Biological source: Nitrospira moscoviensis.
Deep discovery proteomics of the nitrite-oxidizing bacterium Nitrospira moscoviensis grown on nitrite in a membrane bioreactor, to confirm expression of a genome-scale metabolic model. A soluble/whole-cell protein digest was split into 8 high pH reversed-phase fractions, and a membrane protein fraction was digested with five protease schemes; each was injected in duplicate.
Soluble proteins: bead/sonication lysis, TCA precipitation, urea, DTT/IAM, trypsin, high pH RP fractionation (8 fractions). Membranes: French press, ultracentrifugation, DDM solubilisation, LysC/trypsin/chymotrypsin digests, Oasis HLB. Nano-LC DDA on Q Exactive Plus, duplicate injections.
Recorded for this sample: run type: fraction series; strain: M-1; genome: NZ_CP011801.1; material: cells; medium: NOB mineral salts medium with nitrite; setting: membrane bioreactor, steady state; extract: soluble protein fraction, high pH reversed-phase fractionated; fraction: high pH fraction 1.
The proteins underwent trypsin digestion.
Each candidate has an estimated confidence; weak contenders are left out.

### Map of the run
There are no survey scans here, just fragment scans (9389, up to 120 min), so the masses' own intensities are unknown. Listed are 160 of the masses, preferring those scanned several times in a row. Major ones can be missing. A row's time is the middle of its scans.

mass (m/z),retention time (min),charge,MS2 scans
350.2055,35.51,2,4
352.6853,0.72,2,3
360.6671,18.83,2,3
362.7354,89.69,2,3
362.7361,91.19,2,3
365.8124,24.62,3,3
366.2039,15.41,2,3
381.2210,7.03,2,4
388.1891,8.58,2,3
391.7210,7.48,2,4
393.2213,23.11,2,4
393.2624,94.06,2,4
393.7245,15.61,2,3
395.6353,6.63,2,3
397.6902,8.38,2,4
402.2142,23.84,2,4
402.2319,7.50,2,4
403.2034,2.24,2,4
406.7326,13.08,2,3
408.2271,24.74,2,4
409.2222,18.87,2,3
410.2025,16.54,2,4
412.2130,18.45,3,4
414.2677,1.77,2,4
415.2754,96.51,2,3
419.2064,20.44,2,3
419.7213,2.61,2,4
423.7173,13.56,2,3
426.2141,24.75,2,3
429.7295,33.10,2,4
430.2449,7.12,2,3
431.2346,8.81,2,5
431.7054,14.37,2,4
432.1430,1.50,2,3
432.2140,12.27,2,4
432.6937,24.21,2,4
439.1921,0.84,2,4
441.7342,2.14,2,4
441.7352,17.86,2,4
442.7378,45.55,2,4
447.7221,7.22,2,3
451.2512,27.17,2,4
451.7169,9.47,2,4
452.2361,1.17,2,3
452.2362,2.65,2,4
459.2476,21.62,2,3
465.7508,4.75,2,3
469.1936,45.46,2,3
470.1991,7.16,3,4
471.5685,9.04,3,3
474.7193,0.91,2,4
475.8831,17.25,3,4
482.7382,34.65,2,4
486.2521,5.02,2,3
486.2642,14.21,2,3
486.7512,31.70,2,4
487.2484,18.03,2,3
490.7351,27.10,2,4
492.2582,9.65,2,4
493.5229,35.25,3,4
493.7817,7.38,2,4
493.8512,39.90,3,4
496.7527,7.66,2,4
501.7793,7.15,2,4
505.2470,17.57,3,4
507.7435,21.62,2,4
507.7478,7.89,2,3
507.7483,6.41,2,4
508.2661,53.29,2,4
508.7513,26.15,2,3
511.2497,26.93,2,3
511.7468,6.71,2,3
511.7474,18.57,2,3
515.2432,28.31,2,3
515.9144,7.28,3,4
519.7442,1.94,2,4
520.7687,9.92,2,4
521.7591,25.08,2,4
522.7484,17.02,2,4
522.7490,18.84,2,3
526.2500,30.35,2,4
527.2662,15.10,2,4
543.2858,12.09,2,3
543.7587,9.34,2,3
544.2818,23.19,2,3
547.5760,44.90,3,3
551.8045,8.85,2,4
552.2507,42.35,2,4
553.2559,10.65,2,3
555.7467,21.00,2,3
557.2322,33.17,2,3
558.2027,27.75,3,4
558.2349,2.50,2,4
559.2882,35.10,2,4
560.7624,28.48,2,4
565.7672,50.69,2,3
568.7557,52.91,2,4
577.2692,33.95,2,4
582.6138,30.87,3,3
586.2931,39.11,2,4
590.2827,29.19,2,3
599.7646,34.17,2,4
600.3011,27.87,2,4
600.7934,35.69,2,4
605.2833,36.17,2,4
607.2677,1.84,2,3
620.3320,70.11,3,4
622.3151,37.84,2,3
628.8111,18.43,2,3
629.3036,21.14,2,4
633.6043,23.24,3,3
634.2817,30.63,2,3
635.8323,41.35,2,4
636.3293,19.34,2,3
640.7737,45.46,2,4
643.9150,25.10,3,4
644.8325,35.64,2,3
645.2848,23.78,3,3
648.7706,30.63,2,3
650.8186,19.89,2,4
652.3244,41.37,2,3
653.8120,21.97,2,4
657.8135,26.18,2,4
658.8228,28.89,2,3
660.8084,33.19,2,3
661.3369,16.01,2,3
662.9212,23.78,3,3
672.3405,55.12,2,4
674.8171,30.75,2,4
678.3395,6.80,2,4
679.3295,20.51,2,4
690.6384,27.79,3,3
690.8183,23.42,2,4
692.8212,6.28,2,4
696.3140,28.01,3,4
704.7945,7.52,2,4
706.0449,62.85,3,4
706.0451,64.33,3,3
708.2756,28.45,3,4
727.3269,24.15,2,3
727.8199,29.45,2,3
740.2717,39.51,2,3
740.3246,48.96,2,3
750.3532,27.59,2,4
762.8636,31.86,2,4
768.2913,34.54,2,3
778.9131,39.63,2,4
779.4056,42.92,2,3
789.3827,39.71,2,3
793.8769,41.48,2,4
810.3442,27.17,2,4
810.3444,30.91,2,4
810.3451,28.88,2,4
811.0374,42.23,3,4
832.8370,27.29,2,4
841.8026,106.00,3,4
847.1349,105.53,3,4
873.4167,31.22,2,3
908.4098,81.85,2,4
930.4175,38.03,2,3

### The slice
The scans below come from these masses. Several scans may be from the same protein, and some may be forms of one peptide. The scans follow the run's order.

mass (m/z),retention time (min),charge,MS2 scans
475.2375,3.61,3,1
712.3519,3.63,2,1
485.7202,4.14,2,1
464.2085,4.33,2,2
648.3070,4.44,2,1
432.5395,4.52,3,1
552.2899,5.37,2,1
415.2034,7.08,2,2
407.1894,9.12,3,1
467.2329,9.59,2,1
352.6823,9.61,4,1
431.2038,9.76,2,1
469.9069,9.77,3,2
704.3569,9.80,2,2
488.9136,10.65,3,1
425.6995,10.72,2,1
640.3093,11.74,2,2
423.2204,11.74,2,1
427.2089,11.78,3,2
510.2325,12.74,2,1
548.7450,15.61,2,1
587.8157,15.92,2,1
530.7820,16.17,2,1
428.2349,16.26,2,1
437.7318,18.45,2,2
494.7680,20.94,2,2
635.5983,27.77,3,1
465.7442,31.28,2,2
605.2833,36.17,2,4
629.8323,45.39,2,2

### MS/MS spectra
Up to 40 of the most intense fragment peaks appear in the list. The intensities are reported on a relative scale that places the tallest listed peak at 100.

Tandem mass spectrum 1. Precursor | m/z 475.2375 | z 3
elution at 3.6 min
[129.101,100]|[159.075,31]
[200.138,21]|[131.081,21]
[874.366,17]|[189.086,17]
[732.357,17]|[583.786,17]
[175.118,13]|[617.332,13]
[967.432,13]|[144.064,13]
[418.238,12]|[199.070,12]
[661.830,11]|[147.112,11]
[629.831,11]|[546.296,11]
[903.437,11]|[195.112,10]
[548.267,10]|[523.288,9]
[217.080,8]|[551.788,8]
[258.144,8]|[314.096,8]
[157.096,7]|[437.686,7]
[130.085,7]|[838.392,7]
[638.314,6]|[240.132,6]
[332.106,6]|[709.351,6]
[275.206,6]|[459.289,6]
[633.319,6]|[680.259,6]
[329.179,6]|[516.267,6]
ID: TGVAKEEADTM(ox)KK (99%)
Peak identities: y1-H2O 129.101, y1-NH3 130.085, a2 131.081, y1 147.112, b2 159.075, b3-H2O 240.132, b3 258.144, y2 275.206, b4 329.179, y4-CH4SO 459.289, y9-CH4SO++ 516.267, y4 523.288, y9++ 548.267, y10-CH4SO++ 551.788, y10++ 583.786, y12-CH4SO++ 629.831, y11++ 633.319, y5 638.314, y12++ 661.830, y6 709.351, y7 838.392, y8-CH4SO 903.437, y8 967.432
Another precursor seems to contribute: DTDAQTAAR, 2+, precursor 474.72. Ions: y1 175.118, b2 217.080, b3 332.106, y4 418.238, y5 546.296, y6 617.332, y7 732.357

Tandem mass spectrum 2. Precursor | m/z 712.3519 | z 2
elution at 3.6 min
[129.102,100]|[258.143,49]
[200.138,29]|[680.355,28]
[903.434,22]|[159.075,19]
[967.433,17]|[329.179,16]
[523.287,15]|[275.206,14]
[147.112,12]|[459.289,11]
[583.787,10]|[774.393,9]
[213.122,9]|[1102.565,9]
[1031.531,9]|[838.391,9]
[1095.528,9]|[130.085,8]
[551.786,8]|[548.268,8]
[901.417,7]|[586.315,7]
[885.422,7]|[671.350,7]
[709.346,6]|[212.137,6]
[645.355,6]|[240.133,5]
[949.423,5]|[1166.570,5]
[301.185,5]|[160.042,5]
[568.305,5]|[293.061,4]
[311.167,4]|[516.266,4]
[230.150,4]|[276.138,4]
The same neutral mass as scan 1, at another charge and at about the same time. The peaks in common include scan 1's y1, y2, y4, y6, y7, y8, y9++ and y10++.
ID: TGVAKEEADTM(ox)KK (99%)
Peak identities: y1-H2O 129.102, y1-NH3 130.085, y1 147.112, b2 159.075, int. AK 200.138, a3 230.150, b3-H2O 240.133, b3 258.143, y2 275.206, int. M(ox)K 276.138, a4 301.185, b4-H2O 311.167, b4 329.179, y4-CH4SO 459.289, y9-CH4SO++ 516.266, y4 523.287, y9++ 548.268, y10-CH4SO++ 551.786, b6-H2O 568.305, y10++ 583.787, b6 586.315, y6-CH4SO 645.355, parent-CH4SO++ 680.355, y6 709.346, y7-CH4SO 774.393, y7 838.391, b9 901.417, y8-CH4SO 903.434, y8-H2O 949.423, y8 967.433, y9-CH4SO 1031.531, y9 1095.528, y10-CH4SO 1102.565, y10 1166.570

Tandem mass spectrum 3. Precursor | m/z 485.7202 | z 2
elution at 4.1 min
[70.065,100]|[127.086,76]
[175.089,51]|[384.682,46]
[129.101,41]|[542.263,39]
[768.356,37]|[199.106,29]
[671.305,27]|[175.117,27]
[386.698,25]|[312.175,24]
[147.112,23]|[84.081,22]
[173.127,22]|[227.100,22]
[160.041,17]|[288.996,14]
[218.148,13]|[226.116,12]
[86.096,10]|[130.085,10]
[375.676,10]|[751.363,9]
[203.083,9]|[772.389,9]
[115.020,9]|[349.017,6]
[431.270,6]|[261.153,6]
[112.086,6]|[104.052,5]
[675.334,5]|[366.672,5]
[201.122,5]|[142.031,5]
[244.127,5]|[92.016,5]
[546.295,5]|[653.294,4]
ID: AMPETEHR (99%)
Peak identities: immonium P 70.065, immonium M 104.052, immonium R-NH3 112.086, a2 175.089, y1 175.117, int. PE-CO 199.106, b2 203.083, int. PE 227.100, y2 312.175, y6-H2O++ 375.676, y6++ 384.682, y4 542.263, y5-H2O 653.294, y5 671.305, y6 768.356

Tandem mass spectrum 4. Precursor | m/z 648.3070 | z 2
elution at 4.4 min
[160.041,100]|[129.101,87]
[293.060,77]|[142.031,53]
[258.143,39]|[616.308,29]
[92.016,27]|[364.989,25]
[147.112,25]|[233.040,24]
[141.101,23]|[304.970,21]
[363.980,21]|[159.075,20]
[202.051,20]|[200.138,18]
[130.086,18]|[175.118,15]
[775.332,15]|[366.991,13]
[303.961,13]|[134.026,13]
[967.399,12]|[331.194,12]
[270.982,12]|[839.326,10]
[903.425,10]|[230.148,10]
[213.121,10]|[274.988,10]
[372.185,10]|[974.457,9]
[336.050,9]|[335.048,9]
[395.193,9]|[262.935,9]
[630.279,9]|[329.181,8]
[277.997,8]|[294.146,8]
Relative to scan 2, the neutral mass is about 128.09 Da lighter. Recurring here: that scan's b2, b3, b4 and y1. Moved by the same mass: that scan's y4 to 395.193 (y3 here).
ID: TGVAKEEADTM(ox)K (99%)
Peak identities: y1-H2O 129.101, y1-NH3 130.086, y1 147.112, b2 159.075, a3 230.148, b3 258.143, y2 294.146, b4 329.181, y3-CH4SO 331.194, y3 395.193, parent-CH4SO++ 616.308

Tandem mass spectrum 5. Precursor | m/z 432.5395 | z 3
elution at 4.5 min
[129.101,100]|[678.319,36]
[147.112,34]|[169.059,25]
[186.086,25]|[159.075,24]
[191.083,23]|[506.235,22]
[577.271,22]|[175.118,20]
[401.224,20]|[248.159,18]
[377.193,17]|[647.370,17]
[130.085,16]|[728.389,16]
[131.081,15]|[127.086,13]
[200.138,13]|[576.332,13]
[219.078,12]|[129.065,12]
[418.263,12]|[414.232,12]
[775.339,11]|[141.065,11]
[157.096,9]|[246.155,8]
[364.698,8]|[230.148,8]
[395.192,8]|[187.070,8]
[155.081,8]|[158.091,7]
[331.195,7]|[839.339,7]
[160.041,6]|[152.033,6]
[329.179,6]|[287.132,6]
The same neutral mass as scan 4, in a different charge state and at about the same time. Recurring here: that scan's b2, b4, y1 and y3.
ID: TGVAKEEADTM(ox)K (90%)
Peak identities: y1-H2O 129.101, y1-NH3 130.085, a2 131.081, b2-H2O 141.065, y1 147.112, b2 159.075, a3 230.148, b4 329.179, y3-CH4SO 331.195, y3 395.192, y7-CH4SO 775.339, y7 839.339

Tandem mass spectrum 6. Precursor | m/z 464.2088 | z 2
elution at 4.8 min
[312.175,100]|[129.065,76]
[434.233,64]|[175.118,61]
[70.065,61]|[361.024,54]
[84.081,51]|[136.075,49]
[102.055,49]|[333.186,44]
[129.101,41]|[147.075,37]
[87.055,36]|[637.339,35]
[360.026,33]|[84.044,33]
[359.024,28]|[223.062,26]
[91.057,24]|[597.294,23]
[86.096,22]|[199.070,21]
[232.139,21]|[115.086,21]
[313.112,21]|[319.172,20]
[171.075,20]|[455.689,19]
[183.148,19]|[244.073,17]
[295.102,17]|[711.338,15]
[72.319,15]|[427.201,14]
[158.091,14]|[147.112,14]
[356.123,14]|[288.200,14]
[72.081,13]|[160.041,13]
ID: ESNYTTGR (99%)
Peak identities: immonium E-H2O 84.044, immonium N 87.055, a1 102.055, immonium Y 136.075, y1-NH3 158.091, y1 175.118, b2-H2O 199.070, y2 232.139, b3-H2O 313.112, y3 333.186, y4 434.233, y5 597.294, y6 711.338

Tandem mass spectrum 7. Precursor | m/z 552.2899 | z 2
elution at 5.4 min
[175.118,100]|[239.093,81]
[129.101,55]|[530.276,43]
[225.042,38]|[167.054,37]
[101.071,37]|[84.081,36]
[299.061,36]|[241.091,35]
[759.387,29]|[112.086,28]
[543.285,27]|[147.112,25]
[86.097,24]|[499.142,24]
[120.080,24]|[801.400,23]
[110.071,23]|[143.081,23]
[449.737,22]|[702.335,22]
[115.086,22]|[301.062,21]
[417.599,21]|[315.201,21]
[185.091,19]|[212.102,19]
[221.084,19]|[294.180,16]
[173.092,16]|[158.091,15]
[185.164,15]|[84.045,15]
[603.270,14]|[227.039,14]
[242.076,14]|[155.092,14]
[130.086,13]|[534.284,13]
ID: TSREEVVQR (99%)
Peak identities: immonium E-H2O 84.045, immonium Q 101.071, immonium R-NH3 112.086, y1-NH3 158.091, y1 175.118, y7-NH3++ 449.737, parent-H2O++ 543.285, b5 603.270, b6 702.335, y6 759.387, b7 801.400

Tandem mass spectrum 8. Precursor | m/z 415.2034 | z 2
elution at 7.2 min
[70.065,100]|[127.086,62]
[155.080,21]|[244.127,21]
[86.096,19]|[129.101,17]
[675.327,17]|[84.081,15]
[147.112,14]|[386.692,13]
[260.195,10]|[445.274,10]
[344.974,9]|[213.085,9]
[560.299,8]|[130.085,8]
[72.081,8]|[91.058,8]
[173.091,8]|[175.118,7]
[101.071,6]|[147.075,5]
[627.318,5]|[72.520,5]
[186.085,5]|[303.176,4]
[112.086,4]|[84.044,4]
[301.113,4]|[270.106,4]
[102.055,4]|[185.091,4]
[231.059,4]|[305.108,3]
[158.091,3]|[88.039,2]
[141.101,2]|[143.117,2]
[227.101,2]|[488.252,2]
ID: GPDDGQLK (99%)
Peak identities: immonium P 70.065, immonium Q-NH3 84.044, immonium K-NH3 84.081, immonium L/I 86.096, immonium D 88.039, immonium Q 101.071, a2 127.086, y1-H2O 129.101, y1-NH3 130.085, y1 147.112, b2 155.080, int. GQ-CO 158.091, int. PD-CO 185.091, int. GQ 186.085, int. PD 213.085, int. DD 231.059, y2 260.195, b3 270.106, int. DGQ 301.113, y7++ 386.692, y4 445.274, y5 560.299, y6 675.327

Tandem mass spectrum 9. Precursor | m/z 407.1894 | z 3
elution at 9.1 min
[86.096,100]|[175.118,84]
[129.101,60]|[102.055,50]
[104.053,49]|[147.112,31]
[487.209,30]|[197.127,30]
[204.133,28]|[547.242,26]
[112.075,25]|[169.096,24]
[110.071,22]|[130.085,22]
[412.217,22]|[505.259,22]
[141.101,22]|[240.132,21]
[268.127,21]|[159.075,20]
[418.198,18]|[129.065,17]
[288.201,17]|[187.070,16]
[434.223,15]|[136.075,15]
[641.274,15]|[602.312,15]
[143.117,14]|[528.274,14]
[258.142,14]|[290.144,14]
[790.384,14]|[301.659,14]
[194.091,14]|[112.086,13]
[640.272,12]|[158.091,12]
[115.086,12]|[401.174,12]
ID: KGEGDMPATEGK (99%)
Peak identities: immonium E 102.055, immonium M 104.053, y1-H2O 129.101, y1-NH3 130.085, y1 147.112, b2-NH3 169.096, y2 204.133, y6++ 301.659, y4 434.223, b5 487.209, y5 505.259, y6 602.312

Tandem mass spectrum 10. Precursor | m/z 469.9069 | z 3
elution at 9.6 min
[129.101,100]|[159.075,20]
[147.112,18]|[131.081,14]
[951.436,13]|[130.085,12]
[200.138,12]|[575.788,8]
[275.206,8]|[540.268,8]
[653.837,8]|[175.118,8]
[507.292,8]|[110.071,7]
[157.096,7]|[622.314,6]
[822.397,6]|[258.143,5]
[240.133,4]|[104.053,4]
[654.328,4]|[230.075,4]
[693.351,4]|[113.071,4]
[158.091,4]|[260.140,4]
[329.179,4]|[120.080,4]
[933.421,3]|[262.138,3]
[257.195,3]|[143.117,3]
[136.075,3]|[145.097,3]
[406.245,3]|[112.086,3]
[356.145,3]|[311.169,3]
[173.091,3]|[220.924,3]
Relative to scan 2, the neutral mass is about 15.99 Da lighter. Recurring here: that scan's b2, b3, b4, y1 and y2. Shifted by that mass, divided by the ion's charge: scan 2's y4 to 507.292, y6 to 693.351, y7 to 822.397, y8 to 951.436, y9++ to 540.268.
ID: TGVAKEEADTMKK (99%)
Peak identities: immonium M 104.053, y1-H2O 129.101, y1-NH3 130.085, a2 131.081, y1 147.112, int. GV 157.096, b2 159.075, int. AK 200.138, b3-H2O 240.133, y2-H2O 257.195, b3 258.143, int. MK 260.140, y2 275.206, b4-H2O 311.169, b4 329.179, y3 406.245, y4 507.292, y9++ 540.268, y10++ 575.788, y5 622.314, y12++ 653.837, y6 693.351, y7 822.397, y8-H2O 933.421, y8 951.436

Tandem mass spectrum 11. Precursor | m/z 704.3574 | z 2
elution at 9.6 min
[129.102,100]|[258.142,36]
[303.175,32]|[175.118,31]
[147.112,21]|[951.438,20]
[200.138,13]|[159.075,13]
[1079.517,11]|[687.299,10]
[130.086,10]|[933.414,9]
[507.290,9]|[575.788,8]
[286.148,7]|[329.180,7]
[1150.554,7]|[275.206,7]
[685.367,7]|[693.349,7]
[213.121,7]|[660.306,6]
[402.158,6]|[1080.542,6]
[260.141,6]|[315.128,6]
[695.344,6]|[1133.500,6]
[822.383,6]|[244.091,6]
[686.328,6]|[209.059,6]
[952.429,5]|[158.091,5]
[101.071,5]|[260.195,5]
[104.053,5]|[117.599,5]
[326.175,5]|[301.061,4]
Same neutral mass as scan 10, at another charge and at about the same time. Shared peaks include scan 10's b3, b4, y1, y2, y4, y6, y8 and y10++.
ID: TGVAKEEADTMKK (99%)
Peak identities: immonium M 104.053, y1-H2O 129.102, y1-NH3 130.086, y1 147.112, b2 159.075, b3 258.142, y2 275.206, b4 329.180, y4 507.290, y10++ 575.788, y6 693.349, parent-H2O++ 695.344, y8 951.438, b11 1133.500

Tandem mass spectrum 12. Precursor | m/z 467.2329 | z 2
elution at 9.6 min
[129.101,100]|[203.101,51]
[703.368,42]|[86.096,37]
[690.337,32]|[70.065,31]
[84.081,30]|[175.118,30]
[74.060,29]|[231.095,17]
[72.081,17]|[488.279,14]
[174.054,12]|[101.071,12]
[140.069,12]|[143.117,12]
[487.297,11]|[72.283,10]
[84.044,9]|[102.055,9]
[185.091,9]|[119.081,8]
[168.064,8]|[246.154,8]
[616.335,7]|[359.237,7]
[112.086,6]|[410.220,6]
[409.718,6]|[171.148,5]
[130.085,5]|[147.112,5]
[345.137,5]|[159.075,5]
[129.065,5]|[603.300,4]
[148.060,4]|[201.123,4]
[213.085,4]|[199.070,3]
ID: TESEQLAR (99%)
Peak identities: a1 74.060, immonium E-H2O 84.044, immonium L/I 86.096, immonium Q 101.071, immonium E 102.055, immonium R-NH3 112.086, y1 175.118, a2 203.101, b2-H2O 213.085, b2 231.095, y2 246.154, int. SEQ 345.137, y3 359.237, y4 487.297, y5 616.335, y6 703.368

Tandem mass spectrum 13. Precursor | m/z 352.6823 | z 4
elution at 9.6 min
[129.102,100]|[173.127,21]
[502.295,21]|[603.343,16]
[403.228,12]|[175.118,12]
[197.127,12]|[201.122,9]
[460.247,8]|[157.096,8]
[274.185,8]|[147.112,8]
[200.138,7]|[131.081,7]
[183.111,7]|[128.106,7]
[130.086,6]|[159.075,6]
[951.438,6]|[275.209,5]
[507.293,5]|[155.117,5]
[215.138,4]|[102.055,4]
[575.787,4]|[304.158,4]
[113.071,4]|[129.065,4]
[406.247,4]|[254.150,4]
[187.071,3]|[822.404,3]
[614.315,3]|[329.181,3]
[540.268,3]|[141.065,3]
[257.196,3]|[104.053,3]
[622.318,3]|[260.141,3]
The same neutral mass as scan 11, in a different charge state and at about the same time. Recurring here: that scan's b2, b4, y1, y2, y4, y8 and y10++.
ID: TGVAKEEADTMKK (99%)
Peak identities: immonium E 102.055, immonium M 104.053, y1-H2O 129.102, y1-NH3 130.086, a2 131.081, b2-H2O 141.065, y1 147.112, b2 159.075, y4++ 254.150, y2-H2O 257.196, y2 275.209, b4 329.181, y3 406.247, y4 507.293, y9++ 540.268, y10++ 575.787, y5 622.318, y7 822.404, y8 951.438

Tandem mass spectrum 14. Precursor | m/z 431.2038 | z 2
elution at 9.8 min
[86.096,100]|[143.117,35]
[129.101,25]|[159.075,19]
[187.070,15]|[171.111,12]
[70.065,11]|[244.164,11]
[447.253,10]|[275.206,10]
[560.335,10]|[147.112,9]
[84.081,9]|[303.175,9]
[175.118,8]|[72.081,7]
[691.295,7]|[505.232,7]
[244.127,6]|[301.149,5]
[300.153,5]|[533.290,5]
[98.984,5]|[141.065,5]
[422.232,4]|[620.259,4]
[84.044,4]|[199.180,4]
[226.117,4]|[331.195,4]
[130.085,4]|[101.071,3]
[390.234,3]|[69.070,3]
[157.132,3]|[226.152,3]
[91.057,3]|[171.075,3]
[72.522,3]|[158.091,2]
ID: GLADSDAGR (99%)
Peak identities: immonium L/I 86.096, a2 143.117, y1-NH3 158.091, int. AD-CO 159.075, b2 171.111, y1 175.118, int. AD 187.070, int. LAD 300.153, y3 303.175, y5 505.232, y6 620.259, y7 691.295

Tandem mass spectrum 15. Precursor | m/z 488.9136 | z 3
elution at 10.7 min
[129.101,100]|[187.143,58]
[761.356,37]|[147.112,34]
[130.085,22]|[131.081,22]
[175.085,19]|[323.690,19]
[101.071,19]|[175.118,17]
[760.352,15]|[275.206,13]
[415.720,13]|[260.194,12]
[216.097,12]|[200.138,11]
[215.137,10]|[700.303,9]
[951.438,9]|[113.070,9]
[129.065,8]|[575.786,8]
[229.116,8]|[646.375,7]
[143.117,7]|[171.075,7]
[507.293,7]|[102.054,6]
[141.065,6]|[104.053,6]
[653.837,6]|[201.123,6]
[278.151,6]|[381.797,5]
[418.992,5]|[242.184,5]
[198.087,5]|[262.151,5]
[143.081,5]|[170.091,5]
Relative to scan 11, the neutral mass is about 57.02 Da heavier. Recurring here: that scan's y1, y2, y4, y8 and y10++. Moved by the same mass: that scan's b2 to 216.097.
ID: (cam)-TGVAKEEADTMKK (80%); else anything else (20%)
Peak identities: immonium E 102.054, immonium M 104.053, y1-H2O 129.101, y1-NH3 130.085, a1 131.081, y1 147.112, b2-H2O 198.087, b2 216.097, y2 275.206, y4 507.293, y10++ 575.786, y12++ 653.837, y8 951.438

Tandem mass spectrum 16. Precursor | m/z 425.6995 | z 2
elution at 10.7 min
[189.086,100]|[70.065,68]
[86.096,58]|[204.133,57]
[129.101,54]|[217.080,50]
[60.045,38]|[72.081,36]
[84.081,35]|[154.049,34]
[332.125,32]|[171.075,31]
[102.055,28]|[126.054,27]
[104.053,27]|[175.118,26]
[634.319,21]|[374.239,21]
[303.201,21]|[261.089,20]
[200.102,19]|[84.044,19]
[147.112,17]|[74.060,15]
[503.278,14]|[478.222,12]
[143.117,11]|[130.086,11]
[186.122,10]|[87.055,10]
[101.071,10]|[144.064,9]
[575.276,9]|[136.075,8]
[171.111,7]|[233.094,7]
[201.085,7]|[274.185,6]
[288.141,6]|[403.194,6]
ID: SEMEAVGK (99%)
Peak identities: a1 60.045, immonium V 72.081, immonium E-H2O 84.044, immonium K-NH3 84.081, immonium E 102.055, immonium M 104.053, y1-H2O 129.101, y1-NH3 130.086, int. AV-CO 143.117, y1 147.112, int. AV 171.111, y2-H2O 186.122, a2 189.086, int. EA 201.085, y2 204.133, b2 217.080, int. EM-CO 233.094, int. EM 261.089, y3 303.201, int. MEA 332.125, y4 374.239, y5 503.278, y6 634.319

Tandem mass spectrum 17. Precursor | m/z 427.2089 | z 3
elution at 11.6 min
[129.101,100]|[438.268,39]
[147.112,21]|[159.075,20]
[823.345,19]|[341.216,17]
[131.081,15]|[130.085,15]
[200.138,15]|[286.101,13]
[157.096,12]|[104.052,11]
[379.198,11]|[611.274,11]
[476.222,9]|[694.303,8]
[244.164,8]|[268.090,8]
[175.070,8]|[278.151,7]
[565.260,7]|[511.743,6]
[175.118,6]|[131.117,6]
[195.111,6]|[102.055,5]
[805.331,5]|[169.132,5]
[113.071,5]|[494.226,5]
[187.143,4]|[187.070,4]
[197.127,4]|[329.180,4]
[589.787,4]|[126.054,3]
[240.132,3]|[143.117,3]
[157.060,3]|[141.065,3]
Relative to scan 5, this peptide measures about 15.99 Da lighter. The peaks in common include that scan's b2, b4 and y1. Shifted by that mass: scan 5's y3 to 379.198, y7 to 823.345.
ID: TGVAKEEADTMK (99%)
Peak identities: immonium E 102.055, immonium M 104.052, y1-H2O 129.101, y1-NH3 130.085, a2 131.081, b2-H2O 141.065, y1 147.112, b2 159.075, b3-H2O 240.132, y2 278.151, b4 329.180, y3 379.198, y8++ 476.222, y4 494.226, y9++ 511.743, y5 565.260, y11++ 589.787, y6 694.303, y7-H2O 805.331, y7 823.345

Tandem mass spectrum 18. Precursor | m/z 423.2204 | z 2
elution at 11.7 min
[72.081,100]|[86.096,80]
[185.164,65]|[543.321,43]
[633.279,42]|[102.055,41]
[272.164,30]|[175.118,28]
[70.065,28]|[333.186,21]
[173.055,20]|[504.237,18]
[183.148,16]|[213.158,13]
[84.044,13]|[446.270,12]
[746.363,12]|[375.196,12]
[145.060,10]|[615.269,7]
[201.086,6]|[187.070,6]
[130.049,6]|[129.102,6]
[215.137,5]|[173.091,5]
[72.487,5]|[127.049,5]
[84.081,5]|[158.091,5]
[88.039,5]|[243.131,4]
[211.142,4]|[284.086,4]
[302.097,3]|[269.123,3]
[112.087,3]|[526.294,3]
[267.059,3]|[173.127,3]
ID: VLEEAER (95%)
Peak identities: immonium V 72.081, immonium E-H2O 84.044, immonium L/I 86.096, immonium E 102.055, immonium R-NH3 112.087, y1-NH3 158.091, int. EA-CO 173.091, y1 175.118, a2 185.164, int. EA 201.086, b2 213.158, int. LE-CO 215.137, int. LE 243.131, y3 375.196, y4 504.237, y5-H2O 615.269, y5 633.279, y6 746.363

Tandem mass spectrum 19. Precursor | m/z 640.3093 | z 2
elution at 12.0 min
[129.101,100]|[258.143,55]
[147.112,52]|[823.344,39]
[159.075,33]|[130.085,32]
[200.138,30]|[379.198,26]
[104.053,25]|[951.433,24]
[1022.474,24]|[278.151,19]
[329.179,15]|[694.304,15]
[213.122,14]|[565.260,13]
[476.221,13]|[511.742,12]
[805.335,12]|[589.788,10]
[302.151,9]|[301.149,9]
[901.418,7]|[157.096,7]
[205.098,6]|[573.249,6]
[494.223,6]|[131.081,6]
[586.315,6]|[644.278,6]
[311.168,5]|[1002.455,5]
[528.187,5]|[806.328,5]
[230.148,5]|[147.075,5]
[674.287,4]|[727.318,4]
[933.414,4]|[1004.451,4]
The same neutral mass as scan 17, in a different charge state and at about the same time. Shared peaks include that scan's y3, y4, y5, y6, y7, y8++, y9++ and y11++.
ID: TGVAKEEADTMK (99%)
Peak identities: immonium M 104.053, y1-H2O 129.101, y1-NH3 130.085, a2 131.081, y1 147.112, int. GV 157.096, b2 159.075, int. AK 200.138, a3 230.148, b3 258.143, y2 278.151, b4-H2O 311.168, b4 329.179, y3 379.198, y8++ 476.221, y4 494.223, y9++ 511.742, y5 565.260, b6 586.315, y11++ 589.788, y6 694.304, y7-H2O 805.335, y7 823.344, b9 901.418, y8 951.433, y9 1022.474

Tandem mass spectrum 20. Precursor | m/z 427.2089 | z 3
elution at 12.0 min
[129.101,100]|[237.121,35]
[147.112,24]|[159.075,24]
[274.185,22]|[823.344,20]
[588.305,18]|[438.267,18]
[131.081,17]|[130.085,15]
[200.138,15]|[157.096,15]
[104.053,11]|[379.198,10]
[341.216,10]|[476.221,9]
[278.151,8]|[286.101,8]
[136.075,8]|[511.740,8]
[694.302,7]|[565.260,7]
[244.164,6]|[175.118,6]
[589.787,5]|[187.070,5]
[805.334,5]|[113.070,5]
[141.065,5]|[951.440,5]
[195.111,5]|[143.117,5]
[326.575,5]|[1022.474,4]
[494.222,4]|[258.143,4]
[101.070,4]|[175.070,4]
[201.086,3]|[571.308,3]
The same precursor as scan 17 and at about the same time. Shared peaks include that scan's y3, y4, y5, y6, y7, y8++, y9++ and y11++.
ID: TGVAKEEADTMK (99%)
Peak identities: immonium M 104.053, y1-H2O 129.101, y1-NH3 130.085, a2 131.081, b2-H2O 141.065, y1 147.112, b2 159.075, b3 258.143, y2 278.151, y3 379.198, y8++ 476.221, y4 494.222, y9++ 511.740, y5 565.260, y11++ 589.787, y6 694.302, y7-H2O 805.334, y7 823.344, y8 951.440, y9 1022.474

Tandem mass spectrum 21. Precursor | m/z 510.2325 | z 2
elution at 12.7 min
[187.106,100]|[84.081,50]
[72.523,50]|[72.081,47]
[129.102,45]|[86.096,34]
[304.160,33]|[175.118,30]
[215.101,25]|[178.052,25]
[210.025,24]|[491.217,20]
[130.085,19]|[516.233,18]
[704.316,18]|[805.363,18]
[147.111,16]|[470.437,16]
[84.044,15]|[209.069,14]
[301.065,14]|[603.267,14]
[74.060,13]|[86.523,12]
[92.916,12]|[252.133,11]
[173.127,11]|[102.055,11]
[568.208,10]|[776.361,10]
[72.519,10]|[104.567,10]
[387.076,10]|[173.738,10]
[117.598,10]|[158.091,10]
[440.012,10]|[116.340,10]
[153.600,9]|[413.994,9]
ID: DVTTSPDER (99%)
Peak identities: immonium V 72.081, immonium T 74.060, immonium E-H2O 84.044, immonium E 102.055, y1-NH3 158.091, y1 175.118, a2 187.106, b2 215.101, y2 304.160, y4 516.233, y5 603.267, y6 704.316, y7 805.363

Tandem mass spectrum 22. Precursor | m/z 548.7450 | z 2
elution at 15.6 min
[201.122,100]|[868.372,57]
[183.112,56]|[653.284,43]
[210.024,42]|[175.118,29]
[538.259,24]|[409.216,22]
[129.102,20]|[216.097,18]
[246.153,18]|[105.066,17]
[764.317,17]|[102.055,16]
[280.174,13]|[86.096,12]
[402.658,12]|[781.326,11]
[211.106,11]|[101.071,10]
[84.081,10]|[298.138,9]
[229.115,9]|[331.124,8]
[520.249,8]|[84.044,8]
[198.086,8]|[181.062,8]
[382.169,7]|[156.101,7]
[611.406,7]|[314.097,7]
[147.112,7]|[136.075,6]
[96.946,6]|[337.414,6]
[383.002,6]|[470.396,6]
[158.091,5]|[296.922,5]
ID: EVSQDEYAR (99%)
Peak identities: immonium E-H2O 84.044, immonium Q 101.071, a1 102.055, immonium Y 136.075, y1-NH3 158.091, y1 175.118, int. SQ-H2O 198.086, a2 201.122, b2-H2O 211.106, int. SQ 216.097, b2 229.115, y2 246.153, b3-H2O 298.138, int. SQD 331.124, y6-H2O++ 382.169, y3 409.216, y4-H2O 520.249, y4 538.259, y5 653.284, y6-NH3 764.317, y7 868.372

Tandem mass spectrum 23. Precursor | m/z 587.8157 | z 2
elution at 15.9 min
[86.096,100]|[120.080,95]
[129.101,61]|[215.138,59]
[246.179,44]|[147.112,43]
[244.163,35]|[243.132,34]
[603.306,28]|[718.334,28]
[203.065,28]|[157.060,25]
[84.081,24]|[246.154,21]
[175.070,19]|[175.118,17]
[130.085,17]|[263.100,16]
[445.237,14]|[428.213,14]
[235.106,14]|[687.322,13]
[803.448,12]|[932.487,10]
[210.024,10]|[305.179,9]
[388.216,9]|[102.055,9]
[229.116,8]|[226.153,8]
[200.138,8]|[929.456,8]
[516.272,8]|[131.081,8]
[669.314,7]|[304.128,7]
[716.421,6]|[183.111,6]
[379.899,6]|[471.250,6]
ID: LEESGAKVDVK (99%)
Peak identities: immonium K-NH3 84.081, immonium L/I 86.096, immonium E 102.055, y1-H2O 129.101, y1-NH3 130.085, y1 147.112, a2 215.138, b2 243.132, y2 246.179, y7 716.421, y8 803.448, b9 929.456, y9 932.487

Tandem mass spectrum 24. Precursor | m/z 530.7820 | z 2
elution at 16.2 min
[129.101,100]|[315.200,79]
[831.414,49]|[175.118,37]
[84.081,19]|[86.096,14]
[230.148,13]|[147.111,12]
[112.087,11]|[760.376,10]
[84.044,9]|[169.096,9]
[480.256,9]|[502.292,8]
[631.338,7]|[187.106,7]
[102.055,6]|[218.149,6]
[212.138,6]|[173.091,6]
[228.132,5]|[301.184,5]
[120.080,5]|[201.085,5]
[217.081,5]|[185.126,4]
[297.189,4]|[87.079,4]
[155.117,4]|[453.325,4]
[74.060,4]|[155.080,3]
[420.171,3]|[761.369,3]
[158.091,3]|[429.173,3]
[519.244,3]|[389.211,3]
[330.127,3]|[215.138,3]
ID: TKAEELVDR (99%)
Peak identities: a1 74.060, immonium E-H2O 84.044, immonium K-NH3 84.081, immonium L/I 86.096, immonium E 102.055, immonium R-NH3 112.087, y1-NH3 158.091, y1 175.118, b2-H2O 212.138, b2 230.148, b3 301.184, int. AEE 330.127, y3 389.211, y8++ 480.256, y4 502.292, y5 631.338, y6 760.376, y7 831.414

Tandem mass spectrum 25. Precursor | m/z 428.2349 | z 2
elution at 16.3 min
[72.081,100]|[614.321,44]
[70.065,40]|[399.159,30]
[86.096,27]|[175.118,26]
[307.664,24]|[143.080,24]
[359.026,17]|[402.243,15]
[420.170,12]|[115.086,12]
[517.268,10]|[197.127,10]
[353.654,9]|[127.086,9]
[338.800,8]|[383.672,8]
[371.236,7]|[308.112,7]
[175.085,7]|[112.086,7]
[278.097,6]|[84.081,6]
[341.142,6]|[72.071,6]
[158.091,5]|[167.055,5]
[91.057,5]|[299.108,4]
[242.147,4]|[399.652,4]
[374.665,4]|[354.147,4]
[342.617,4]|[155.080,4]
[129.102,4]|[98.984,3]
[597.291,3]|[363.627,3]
ID: AAVPDQVR (99%)
Peak identities: immonium P 70.065, immonium V 72.081, immonium R-NH3 112.086, a2 115.086, b2 143.080, y1-NH3 158.091, y1 175.118, int. VP 197.127, b3 242.147, y5++ 307.664, int. PDQ 341.142, y3 402.243, y4 517.268, y5-NH3 597.291, y5 614.321

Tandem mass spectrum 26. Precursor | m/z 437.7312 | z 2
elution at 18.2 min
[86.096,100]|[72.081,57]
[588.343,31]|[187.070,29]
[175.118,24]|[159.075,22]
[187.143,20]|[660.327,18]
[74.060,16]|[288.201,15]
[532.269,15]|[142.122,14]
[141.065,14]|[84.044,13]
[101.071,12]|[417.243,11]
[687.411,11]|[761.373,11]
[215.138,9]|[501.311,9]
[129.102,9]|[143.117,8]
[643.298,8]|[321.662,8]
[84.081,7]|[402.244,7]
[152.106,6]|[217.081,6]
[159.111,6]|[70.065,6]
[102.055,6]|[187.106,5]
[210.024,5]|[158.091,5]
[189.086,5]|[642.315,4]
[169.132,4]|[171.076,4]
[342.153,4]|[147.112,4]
ID: LTQDELR (99%)
Peak identities: immonium T 74.060, immonium E-H2O 84.044, immonium L/I 86.096, immonium Q 101.071, immonium E 102.055, y1-NH3 158.091, y1 175.118, a2 187.143, b2 215.138, y2 288.201, y5-H2O++ 321.662, y3 417.243, y4 532.269, y5-H2O 642.315, y5-NH3 643.298, y5 660.327, y6 761.373

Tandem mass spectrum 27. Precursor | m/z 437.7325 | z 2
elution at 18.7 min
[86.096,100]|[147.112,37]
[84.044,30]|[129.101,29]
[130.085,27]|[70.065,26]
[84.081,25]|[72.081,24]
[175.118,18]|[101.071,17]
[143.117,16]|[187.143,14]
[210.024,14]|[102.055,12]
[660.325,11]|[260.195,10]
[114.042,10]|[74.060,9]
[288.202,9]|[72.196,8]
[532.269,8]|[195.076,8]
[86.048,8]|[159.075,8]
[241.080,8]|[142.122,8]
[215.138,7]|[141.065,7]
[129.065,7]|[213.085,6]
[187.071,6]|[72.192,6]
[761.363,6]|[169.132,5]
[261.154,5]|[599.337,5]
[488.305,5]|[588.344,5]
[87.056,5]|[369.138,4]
Same precursor as scan 26 and at about the same time. Shared peaks include that scan's b2, y1, y2, y4 and y5.
ID: LTQDELR (90%)
Peak identities: immonium T 74.060, immonium E-H2O 84.044, immonium L/I 86.096, immonium Q 101.071, immonium E 102.055, y1 175.118, a2 187.143, b2 215.138, y2 288.202, y4 532.269, y5 660.325

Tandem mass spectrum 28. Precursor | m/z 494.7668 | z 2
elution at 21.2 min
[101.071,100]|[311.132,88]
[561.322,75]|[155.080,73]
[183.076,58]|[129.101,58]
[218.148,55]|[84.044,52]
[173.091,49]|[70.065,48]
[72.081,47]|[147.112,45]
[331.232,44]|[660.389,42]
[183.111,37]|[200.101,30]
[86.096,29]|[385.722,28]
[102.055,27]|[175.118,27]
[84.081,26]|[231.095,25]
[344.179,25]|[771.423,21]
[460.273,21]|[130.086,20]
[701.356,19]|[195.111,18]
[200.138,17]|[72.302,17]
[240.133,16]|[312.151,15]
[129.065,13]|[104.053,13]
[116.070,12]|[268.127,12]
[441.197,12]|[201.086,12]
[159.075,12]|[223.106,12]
ID: EAQVTELAK (99%)
Peak identities: immonium V 72.081, immonium E-H2O 84.044, immonium K-NH3 84.081, immonium L/I 86.096, immonium Q 101.071, a1 102.055, y1-H2O 129.101, y1-NH3 130.086, y1 147.112, a2 173.091, b2-H2O 183.076, int. AQ 200.101, y2-H2O 200.138, b2 201.086, y2 218.148, int. TE 231.095, b3-H2O 311.132, y3 331.232, int. TEL 344.179, y7-H2O++ 385.722, y4 460.273, y5 561.322, y6 660.389, y7-NH3 771.423

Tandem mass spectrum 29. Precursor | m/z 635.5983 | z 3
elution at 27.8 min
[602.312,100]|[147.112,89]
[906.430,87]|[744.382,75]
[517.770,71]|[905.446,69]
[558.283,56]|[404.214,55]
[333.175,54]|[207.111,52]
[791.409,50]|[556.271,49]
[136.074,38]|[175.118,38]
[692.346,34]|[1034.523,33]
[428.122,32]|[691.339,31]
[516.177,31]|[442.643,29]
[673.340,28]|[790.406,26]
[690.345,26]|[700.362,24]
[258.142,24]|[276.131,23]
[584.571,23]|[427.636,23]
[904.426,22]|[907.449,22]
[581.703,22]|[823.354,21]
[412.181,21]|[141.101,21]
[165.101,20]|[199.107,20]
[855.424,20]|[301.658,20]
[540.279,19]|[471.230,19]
ID: none found

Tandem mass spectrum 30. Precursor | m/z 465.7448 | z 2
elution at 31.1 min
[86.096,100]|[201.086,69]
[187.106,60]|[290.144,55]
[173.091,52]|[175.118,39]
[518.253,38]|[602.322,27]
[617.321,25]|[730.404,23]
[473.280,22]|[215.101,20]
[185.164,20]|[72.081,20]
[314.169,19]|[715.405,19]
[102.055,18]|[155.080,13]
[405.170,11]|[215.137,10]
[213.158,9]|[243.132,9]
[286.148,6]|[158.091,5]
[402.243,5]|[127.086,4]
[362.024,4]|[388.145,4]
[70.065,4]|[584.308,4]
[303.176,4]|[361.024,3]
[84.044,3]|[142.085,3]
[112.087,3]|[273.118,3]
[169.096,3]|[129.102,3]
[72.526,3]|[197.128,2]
ID: AELVIDDR (99%)
Peak identities: immonium V 72.081, immonium E-H2O 84.044, immonium L/I 86.096, immonium E 102.055, immonium R-NH3 112.087, y1-NH3 158.091, a2 173.091, y1 175.118, int. LV-CO 185.164, b2 201.086, int. LV 213.158, int. EL-CO 215.137, int. EL 243.132, y2-NH3 273.118, y2 290.144, b3 314.169, y3-NH3 388.145, y3 405.170, y4 518.253, y5 617.321, y6 730.404
Another precursor seems to contribute: DVIEAVQR, 2+, precursor 465.25. Ions: b2 215.101, y2 303.176, y3 402.243, y4 473.280, y5 602.322, y6 715.405

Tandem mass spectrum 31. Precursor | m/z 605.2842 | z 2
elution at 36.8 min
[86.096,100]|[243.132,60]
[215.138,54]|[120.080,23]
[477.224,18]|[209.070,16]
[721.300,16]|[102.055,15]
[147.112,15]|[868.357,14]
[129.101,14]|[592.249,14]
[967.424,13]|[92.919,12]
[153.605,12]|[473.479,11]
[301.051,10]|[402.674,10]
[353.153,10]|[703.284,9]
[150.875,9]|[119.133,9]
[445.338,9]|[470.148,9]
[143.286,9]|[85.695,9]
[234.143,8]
ID: IEVFEDDQSK (99%)
Peak identities: immonium L/I 86.096, immonium E 102.055, immonium F 120.080, y1-H2O 129.101, y1 147.112, a2 215.138, y2 234.143, b2 243.132, y4 477.224, y5 592.249, y6-H2O 703.284, y6 721.300, y7 868.357, y8 967.424

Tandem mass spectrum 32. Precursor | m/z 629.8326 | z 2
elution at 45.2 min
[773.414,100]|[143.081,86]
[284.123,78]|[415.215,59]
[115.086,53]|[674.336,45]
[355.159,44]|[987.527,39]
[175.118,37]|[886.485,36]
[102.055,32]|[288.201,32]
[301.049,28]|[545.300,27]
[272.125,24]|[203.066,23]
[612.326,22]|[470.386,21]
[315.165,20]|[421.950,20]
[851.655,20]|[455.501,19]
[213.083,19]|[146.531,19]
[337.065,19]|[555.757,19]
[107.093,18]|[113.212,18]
ID: AAETIVEQEIR (99%)
Peak identities: immonium E 102.055, a2 115.086, b2 143.081, y1 175.118, b3 272.125, y2 288.201, b4-H2O 355.159, int. AETI 415.215, y4 545.300, y5 674.336, y6 773.414, y7 886.485, y8 987.527

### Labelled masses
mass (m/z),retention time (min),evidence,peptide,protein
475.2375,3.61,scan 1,TGVAKEEADTM(ox)KK,rplJL
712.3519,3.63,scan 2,TGVAKEEADTM(ox)KK,rplJL
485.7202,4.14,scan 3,AMPETEHR,Response regulatory domain-containing protein (A0A0K2G9R1)
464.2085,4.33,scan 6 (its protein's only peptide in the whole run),ESNYTTGR,pyrG (rests on one peptide)
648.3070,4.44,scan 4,TGVAKEEADTM(ox)K,rplJL
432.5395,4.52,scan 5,TGVAKEEADTM(ox)K,rplJL
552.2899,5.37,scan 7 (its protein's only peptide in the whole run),TSREEVVQR,YcfA family protein (A0A0K2GGJ1) (rests on one peptide)
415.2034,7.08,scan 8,GPDDGQLK,Sulfatase-modifying factor enzyme-like domain-containing protein (A0A0K2GGS3)
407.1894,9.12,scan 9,KGEGDMPATEGK,rplJL
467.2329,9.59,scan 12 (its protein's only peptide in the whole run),TESEQLAR,fdsA (rests on one peptide)
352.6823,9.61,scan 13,TGVAKEEADTMKK,rplJL
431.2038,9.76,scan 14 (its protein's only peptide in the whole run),GLADSDAGR,Uncharacterized protein (A0A0K2GA71) (rests on one peptide)
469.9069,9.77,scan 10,TGVAKEEADTMKK,rplJL
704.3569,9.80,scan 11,TGVAKEEADTMKK,rplJL
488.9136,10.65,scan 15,(cam)-TGVAKEEADTMKK (uncertain),"rplJL, if the peptide is right"
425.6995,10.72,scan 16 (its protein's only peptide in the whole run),SEMEAVGK,polA (rests on one peptide)
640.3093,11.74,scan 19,TGVAKEEADTMK,rplJL
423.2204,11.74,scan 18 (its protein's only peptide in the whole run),VLEEAER,xseB (rests on one peptide)
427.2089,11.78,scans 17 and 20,TGVAKEEADTMK,rplJL
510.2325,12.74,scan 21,DVTTSPDER,Putative Type IV pili biogenesis protein PilQ (A0A0K2G9X9)
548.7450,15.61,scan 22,EVSQDEYAR,Sulfatase-modifying factor enzyme-like domain-containing protein (A0A0K2GGS3)
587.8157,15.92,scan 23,LEESGAKVDVK,rplJL
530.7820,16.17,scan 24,TKAEELVDR,Putative Type IV pili biogenesis protein PilQ (A0A0K2G9X9)
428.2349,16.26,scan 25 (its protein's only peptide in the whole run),AAVPDQVR,Putative Transposon Tn7 transposition protein TnsB (A0A0K2GJK8) (rests on one peptide)
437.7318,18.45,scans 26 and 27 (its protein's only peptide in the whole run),LTQDELR,Lipoprotein SmpA/OmlA domain-containing protein (A0A0K2GJQ8) (rests on one peptide)
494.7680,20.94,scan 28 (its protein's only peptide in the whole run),EAQVTELAK,lolC (rests on one peptide)
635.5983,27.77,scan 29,unassigned,-
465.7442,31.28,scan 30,AELVIDDR,guaA
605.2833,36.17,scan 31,IEVFEDDQSK,Sulfatase-modifying factor enzyme-like domain-containing protein (A0A0K2GGS3)
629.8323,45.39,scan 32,AAETIVEQEIR,guaA

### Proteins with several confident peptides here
- Scans 1, 2, 4, 5, 9, 10, 11, 13, 17, 19, 20 and 23: 4 peptides of Multifunctional fusion protein (rplJL, A0A0K2G9H7). These scans cover residues 174-185, 288-300 and 302-312 of its 312 residues. Scan 15 may belong here too.
- Scans 8, 22 and 31: 3 peptides of Sulfatase-modifying factor enzyme-like domain-containing protein (NITMOv2_3647, A0A0K2GGS3). These scans cover residues 108-116, 128-137 and 250-257 of its 304 residues.
- Scans 21 and 24: 2 peptides of Putative Type IV pili biogenesis protein PilQ (NITMOv2_1246, A0A0K2G9X9). These scans cover residues 33-41 and 326-334 of its 656 residues.
- Scans 30 and 32: 2 peptides of GMP synthase [glutamine-hydrolyzing] (guaA, A0A0K2GB03). These scans cover residues 109-116 and 419-429 of its 518 residues.